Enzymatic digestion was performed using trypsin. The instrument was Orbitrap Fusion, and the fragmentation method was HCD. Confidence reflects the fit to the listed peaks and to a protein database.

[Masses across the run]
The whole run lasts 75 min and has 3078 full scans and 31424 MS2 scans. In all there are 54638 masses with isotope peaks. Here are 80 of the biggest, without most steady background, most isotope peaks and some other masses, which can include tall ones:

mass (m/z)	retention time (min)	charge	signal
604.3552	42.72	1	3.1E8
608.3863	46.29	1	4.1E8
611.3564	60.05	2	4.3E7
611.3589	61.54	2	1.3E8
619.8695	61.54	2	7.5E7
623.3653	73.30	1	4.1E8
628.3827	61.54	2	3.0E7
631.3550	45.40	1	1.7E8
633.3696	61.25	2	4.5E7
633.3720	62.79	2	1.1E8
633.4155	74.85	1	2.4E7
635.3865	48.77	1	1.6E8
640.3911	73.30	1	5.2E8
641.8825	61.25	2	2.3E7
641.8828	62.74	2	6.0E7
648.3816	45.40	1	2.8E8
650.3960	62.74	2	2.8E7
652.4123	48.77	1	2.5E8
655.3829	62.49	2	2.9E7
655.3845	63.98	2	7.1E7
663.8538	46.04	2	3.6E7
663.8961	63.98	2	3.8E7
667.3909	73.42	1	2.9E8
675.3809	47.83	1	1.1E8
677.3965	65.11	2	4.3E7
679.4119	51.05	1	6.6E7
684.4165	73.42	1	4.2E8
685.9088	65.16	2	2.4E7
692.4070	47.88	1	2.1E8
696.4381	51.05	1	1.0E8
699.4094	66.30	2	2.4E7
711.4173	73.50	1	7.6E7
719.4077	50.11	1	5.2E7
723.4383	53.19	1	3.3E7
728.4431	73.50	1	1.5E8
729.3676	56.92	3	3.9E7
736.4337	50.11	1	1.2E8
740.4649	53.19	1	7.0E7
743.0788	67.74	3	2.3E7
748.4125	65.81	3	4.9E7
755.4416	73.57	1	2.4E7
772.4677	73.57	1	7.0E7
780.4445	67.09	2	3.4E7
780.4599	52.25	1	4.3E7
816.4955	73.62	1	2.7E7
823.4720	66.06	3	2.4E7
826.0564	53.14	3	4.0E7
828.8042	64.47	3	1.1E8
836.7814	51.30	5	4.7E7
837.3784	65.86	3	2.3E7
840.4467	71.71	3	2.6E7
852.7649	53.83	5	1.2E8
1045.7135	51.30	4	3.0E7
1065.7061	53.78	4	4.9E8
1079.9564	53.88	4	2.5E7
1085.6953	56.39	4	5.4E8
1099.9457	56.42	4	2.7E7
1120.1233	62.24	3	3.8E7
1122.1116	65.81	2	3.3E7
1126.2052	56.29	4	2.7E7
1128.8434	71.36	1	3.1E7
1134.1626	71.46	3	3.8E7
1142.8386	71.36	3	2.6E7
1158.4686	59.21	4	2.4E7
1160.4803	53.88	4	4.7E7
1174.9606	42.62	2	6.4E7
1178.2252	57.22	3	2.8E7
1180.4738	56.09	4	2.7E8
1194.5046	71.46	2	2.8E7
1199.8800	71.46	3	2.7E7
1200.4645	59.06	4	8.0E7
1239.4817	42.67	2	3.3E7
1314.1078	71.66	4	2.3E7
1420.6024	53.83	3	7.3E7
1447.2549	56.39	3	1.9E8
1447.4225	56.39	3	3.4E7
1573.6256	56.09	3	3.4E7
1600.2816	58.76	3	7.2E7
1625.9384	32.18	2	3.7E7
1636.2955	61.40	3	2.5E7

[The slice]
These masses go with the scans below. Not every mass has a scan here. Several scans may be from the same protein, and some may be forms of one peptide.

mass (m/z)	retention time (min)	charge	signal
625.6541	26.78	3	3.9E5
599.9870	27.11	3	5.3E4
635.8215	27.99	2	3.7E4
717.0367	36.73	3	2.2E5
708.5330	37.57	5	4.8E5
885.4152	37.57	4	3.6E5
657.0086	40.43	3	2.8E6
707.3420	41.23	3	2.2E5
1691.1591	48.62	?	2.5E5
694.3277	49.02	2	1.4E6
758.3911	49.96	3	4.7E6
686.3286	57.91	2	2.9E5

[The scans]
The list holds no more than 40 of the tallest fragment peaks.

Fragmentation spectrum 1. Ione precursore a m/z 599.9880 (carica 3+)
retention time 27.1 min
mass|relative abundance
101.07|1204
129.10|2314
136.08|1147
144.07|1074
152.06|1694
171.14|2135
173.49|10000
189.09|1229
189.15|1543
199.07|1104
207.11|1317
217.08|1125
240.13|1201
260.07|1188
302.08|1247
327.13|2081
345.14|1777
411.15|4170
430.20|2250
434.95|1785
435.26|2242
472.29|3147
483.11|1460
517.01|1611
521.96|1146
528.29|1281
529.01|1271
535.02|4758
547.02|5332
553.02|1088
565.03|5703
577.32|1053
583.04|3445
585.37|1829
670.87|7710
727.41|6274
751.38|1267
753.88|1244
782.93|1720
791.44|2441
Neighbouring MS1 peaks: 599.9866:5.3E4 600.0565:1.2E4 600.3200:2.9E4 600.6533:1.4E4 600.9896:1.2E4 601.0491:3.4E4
Fragment assignments: 101.07 = imm Q; 189.09 = a_2; 199.07 = b_2-H2O; 217.08 = b_2; 327.13 = b_3-H2O; 345.14 = b_3; 472.29 = y_4; 585.37 = y_5; 670.87 = y_12^2; 727.41 = y_13^2; 782.93 = y_14-NH3^2; 791.44 = y_14^2
Best candidate: DTQLGSRKPDDLPLSR
Match confidence: very likely

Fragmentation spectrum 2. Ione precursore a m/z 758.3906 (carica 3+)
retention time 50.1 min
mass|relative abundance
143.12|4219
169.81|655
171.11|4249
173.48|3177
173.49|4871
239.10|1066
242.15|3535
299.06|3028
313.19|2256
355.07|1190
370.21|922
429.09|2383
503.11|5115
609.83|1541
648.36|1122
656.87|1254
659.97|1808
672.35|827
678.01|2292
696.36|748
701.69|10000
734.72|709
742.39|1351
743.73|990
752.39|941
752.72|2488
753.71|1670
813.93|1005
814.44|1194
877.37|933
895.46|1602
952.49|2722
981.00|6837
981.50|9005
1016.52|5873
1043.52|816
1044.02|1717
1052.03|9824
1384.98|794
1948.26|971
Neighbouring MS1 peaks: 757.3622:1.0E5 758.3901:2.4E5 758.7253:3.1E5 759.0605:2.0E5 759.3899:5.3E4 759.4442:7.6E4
Fragment assignments: 143.12 = a_2; 171.11 = b_2; 242.15 = b_3; 313.19 = b_4; 370.21 = b_5; 678.01 = y_18^3; 701.69 = y_19^3; 734.72 = y_20^3; 752.39 = parent-H2O^3; 752.72 = parent-NH3^3; 813.93 = y_14^2; 814.44 = y_14^2 13C; 877.37 = b_9; 895.46 = y_15^2; 952.49 = y_16^2; 981.00 = y_17^2; 981.50 = y_17^2 13C; 1016.52 = y_18^2; 1043.52 = y_19-NH3^2; 1044.02 = y_19-NH3^2 13C; 1052.03 = y_19^2
Best candidate: AVAAGNYDDAAKALLAYYREK
Match confidence: very likely

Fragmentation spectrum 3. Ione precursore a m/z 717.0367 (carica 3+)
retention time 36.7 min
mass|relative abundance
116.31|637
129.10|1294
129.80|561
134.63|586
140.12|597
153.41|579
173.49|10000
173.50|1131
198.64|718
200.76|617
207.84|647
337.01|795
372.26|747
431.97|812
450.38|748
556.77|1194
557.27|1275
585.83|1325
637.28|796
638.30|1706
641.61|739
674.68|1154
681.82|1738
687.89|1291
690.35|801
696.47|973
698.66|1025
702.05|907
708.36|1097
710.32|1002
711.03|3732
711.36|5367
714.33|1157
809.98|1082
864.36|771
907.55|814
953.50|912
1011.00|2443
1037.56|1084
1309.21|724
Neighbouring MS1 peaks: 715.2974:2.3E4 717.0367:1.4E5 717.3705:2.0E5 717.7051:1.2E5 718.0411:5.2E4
Fragment assignments: 129.10 = y_1-H2O; 556.77 = b_9^2; 557.27 = b_9^2 13C; 638.30 = b_10^2; 681.82 = b_11^2; 710.32 = b_12^2; 711.03 = parent-H2O^3; 711.36 = parent-NH3^3; 1011.00 = y_17^2; 1037.56 = y_9
Best candidate: KDFDHINLEYSGLEKVNK
Match confidence: very likely

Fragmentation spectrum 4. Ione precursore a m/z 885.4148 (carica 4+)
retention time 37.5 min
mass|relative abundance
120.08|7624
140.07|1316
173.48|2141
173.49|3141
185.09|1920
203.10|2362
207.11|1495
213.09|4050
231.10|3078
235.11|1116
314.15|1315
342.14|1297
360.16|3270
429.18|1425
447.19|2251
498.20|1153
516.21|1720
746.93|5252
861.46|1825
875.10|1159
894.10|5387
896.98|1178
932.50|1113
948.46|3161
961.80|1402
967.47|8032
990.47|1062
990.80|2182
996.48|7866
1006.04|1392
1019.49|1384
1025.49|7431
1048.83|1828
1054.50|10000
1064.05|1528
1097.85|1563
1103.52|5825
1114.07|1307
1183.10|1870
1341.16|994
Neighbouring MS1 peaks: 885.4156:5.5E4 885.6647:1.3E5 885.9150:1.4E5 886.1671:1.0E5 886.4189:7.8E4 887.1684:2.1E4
Fragment assignments: 120.08 = imm F; 203.10 = a_2; 207.11 = int FS-CO; 213.09 = b_2-H2O; 231.10 = b_2; 235.11 = int FS; 360.16 = b_3-H2O; 447.19 = b_4-H2O; 746.93 = y_14^2; 861.46 = y_16^2; 875.10 = y_25^3; 894.10 = y_26^3; 896.98 = y_17^2; 932.50 = y_18^2; 948.46 = y_27^3; 967.47 = y_28^3; 996.48 = y_29^3; 1006.04 = y_19^2; 1025.49 = y_30^3; 1054.50 = y_31^3; 1103.52 = y_32^3; 1114.07 = y_21^2
Best candidate: ETFSSSGYGGSDHTDFAANDGGQRLPGKGWIAPR
Match confidence: very likely

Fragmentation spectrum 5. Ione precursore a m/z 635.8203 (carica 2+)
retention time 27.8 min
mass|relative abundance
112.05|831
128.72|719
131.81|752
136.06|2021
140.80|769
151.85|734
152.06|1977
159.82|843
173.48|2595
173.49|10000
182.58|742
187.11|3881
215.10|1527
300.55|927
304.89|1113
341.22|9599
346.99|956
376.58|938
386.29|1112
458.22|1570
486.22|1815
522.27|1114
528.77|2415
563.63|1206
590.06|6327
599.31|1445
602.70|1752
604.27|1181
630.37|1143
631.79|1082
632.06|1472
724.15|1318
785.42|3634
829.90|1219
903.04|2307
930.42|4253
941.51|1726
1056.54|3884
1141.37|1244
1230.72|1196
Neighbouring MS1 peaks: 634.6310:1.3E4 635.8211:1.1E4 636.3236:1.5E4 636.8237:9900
Fragment assignments: 187.11 = a_2; 215.10 = b_2; 341.22 = y_3; 458.22 = a_5; 486.22 = b_5; 528.77 = y_10^2; 785.42 = y_7; 930.42 = b_9; 941.51 = y_9; 1056.54 = y_10
Best candidate: DVDGVSM[+15.9949]PIPPK
Match confidence: very likely

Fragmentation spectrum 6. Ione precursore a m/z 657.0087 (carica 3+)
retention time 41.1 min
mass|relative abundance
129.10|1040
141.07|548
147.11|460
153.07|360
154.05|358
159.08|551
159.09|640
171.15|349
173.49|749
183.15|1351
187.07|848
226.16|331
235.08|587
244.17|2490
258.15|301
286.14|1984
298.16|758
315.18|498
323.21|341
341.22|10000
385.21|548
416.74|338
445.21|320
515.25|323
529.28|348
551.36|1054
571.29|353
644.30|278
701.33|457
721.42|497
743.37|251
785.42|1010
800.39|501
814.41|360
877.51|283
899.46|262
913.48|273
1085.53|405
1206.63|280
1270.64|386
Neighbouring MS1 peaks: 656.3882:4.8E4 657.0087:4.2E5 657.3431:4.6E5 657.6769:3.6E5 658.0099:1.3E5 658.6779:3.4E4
Relative to scan 5, the neutral mass is about 698.38 Da heavier. The peaks in common include scan 5's y_3 and y_7. Moved by the same mass: that scan's b_2 to 913.48 (b_8 here).
Fragment assignments: 129.10 = y_1-H2O; 147.11 = y_1; 159.08 = a_2; 159.09 = imm W; 187.07 = b_2; 226.16 = y_2-H2O; 235.08 = int SM[+15.9949]; 244.17 = y_2; 258.15 = a_3; 286.14 = b_3; 315.18 = int WK; 323.21 = y_3-H2O; 341.22 = y_3; 385.21 = b_4; 445.21 = int SM[+15.9949]PI; 529.28 = int VWKD; 551.36 = y_5; 571.29 = b_5; 701.33 = b_13-NH3^2; 721.42 = y_7-CH4SO; 785.42 = y_7; 814.41 = b_7; 877.51 = y_9-CH4SO; 913.48 = b_8; 1085.53 = b_10; 1206.63 = y_12-CH4SO; 1270.64 = y_12
Best candidate: ADVVWKDVDGVSM[+15.9949]PIPPK
Match confidence: near certain

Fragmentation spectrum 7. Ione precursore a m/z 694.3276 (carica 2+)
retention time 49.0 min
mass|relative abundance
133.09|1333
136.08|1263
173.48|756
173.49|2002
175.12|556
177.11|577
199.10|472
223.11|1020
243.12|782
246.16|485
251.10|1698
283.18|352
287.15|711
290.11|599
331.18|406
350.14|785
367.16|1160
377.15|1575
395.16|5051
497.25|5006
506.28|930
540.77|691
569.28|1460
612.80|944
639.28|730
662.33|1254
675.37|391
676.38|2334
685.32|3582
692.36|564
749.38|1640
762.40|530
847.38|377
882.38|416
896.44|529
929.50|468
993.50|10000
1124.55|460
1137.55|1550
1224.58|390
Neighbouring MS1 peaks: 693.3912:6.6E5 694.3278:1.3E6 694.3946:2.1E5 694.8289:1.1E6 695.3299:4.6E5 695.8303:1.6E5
Fragment assignments: 136.08 = imm Y; 175.12 = y_1; 223.11 = a_2; 246.16 = y_2; 251.10 = b_2; 290.11 = b_3-H2O; 367.16 = a_4; 377.15 = b_4-H2O; 395.16 = b_4; 497.25 = y_8^2; 506.28 = y_4; 540.77 = y_9^2; 569.28 = y_10^2; 612.80 = y_11^2; 639.28 = b_6; 662.33 = parent-CH4SO^2; 685.32 = parent-H2O^2; 692.36 = y_5; 749.38 = y_6; 882.38 = b_8; 896.44 = y_7; 929.50 = y_8-CH4SO; 993.50 = y_8; 1137.55 = y_10; 1224.58 = y_11
Best candidate: YSGSPFGWM[+15.9949]IAR
Match confidence: near certain

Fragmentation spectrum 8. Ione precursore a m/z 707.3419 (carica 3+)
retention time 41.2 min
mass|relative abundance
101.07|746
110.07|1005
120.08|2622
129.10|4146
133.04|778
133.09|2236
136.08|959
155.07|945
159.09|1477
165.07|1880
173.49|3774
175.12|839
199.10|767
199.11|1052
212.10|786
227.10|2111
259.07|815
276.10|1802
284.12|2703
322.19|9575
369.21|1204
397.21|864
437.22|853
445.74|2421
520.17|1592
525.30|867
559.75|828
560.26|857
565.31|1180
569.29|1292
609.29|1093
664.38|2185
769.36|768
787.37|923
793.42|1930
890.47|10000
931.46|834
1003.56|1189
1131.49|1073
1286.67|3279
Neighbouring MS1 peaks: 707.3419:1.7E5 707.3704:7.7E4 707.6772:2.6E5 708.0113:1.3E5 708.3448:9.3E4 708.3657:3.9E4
Fragment assignments: 101.07 = imm Q; 120.08 = imm F; 159.09 = imm W; 175.12 = y_1; 199.11 = int PE-CO; 212.10 = b_2-CH4SO; 227.10 = int PE; 259.07 = b_2-NH3; 276.10 = b_2; 284.12 = int PAD; 322.19 = y_2; 397.21 = int PADI; 437.22 = y_3; 445.74 = y_7^2; 520.17 = b_4; 565.31 = y_4; 569.29 = int PEVKD; 664.38 = y_5; 769.36 = b_13-H2O^2; 793.42 = y_6; 890.47 = y_7; 1003.56 = y_8; 1286.67 = y_11
Best candidate: M[+15.9949]QEDWKPADIPEVKDFR
Match confidence: near certain

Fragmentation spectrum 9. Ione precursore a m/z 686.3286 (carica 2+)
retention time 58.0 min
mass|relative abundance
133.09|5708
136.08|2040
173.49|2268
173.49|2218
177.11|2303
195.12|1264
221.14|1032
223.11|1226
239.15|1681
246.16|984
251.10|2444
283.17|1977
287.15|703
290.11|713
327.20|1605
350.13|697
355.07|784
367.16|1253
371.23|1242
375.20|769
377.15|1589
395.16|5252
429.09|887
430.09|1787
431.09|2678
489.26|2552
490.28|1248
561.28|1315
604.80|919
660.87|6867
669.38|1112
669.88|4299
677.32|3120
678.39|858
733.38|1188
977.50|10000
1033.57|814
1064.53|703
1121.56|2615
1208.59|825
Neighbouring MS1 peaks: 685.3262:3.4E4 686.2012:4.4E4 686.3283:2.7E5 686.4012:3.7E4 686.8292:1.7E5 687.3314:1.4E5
Against scan 7, the neutral mass is about 16.00 Da lighter. Shared peaks include scan 7's b_2, b_4 and y_2. Shifted by that mass, divided by the ion's charge: scan 7's y_4 to 490.28, y_6 to 733.38, y_8 to 977.50, y_8^2 to 489.26, y_10 to 1121.56.
Fragment assignments: 136.08 = imm Y; 223.11 = a_2; 246.16 = y_2; 251.10 = b_2; 290.11 = b_3-H2O; 367.16 = a_4; 377.15 = b_4-H2O; 395.16 = b_4; 489.26 = y_8^2; 490.28 = y_4; 561.28 = y_10^2; 604.80 = y_11^2; 677.32 = parent-H2O^2; 733.38 = y_6; 977.50 = y_8; 1064.53 = y_9; 1121.56 = y_10; 1208.59 = y_11
Best candidate: YSGSPFGWMIAR
Match confidence: near certain

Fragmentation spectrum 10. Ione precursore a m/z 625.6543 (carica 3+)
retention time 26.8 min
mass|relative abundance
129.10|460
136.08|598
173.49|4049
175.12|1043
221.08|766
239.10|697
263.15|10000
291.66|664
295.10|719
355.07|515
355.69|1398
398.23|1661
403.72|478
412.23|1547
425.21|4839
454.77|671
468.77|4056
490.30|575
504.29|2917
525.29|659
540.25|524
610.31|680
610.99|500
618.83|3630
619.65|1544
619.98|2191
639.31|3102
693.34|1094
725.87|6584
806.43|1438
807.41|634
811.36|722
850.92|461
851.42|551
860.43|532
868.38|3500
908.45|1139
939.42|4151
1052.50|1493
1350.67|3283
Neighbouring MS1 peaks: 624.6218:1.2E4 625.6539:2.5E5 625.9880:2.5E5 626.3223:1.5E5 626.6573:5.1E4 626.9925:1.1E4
Fragment assignments: 136.08 = imm Y; 175.12 = y_1; 263.15 = b_4^2; 291.66 = b_5^2; 355.69 = b_6^2; 403.72 = b_7-NH3^2; 412.23 = b_7^2; 425.21 = y_3; 468.77 = b_8^2; 504.29 = b_9^2; 525.29 = b_4; 540.25 = y_4; 610.31 = b_12-NH3^2; 618.83 = b_12^2; 619.65 = parent-H2O^3; 619.98 = parent-NH3^3; 639.31 = y_5; 693.34 = b_6-NH3; 725.87 = b_14^2; 806.43 = b_7-NH3; 811.36 = y_7; 850.92 = b_16^2; 851.42 = y_16-NH3^2; 868.38 = y_8; 939.42 = y_9; 1052.50 = y_10; 1350.67 = y_13
Best candidate: RRPDGQILAGGDVDYSR
Match confidence: near certain

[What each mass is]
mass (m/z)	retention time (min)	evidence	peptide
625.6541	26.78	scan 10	RRPDGQILAGGDVDYSR
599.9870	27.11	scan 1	DTQLGSRKPDDLPLSR
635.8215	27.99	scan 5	DVDGVSM[+15.9949]PIPPK
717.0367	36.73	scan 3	KDFDHINLEYSGLEKVNK
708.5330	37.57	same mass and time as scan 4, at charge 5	ETFSSSGYGGSDHTDFAANDGGQRLPGKGWIAPR
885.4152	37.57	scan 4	ETFSSSGYGGSDHTDFAANDGGQRLPGKGWIAPR
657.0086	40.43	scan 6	ADVVWKDVDGVSM[+15.9949]PIPPK
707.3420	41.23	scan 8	M[+15.9949]QEDWKPADIPEVKDFR
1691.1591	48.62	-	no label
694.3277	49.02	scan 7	YSGSPFGWM[+15.9949]IAR
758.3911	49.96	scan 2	AVAAGNYDDAAKALLAYYREK
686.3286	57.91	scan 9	YSGSPFGWMIAR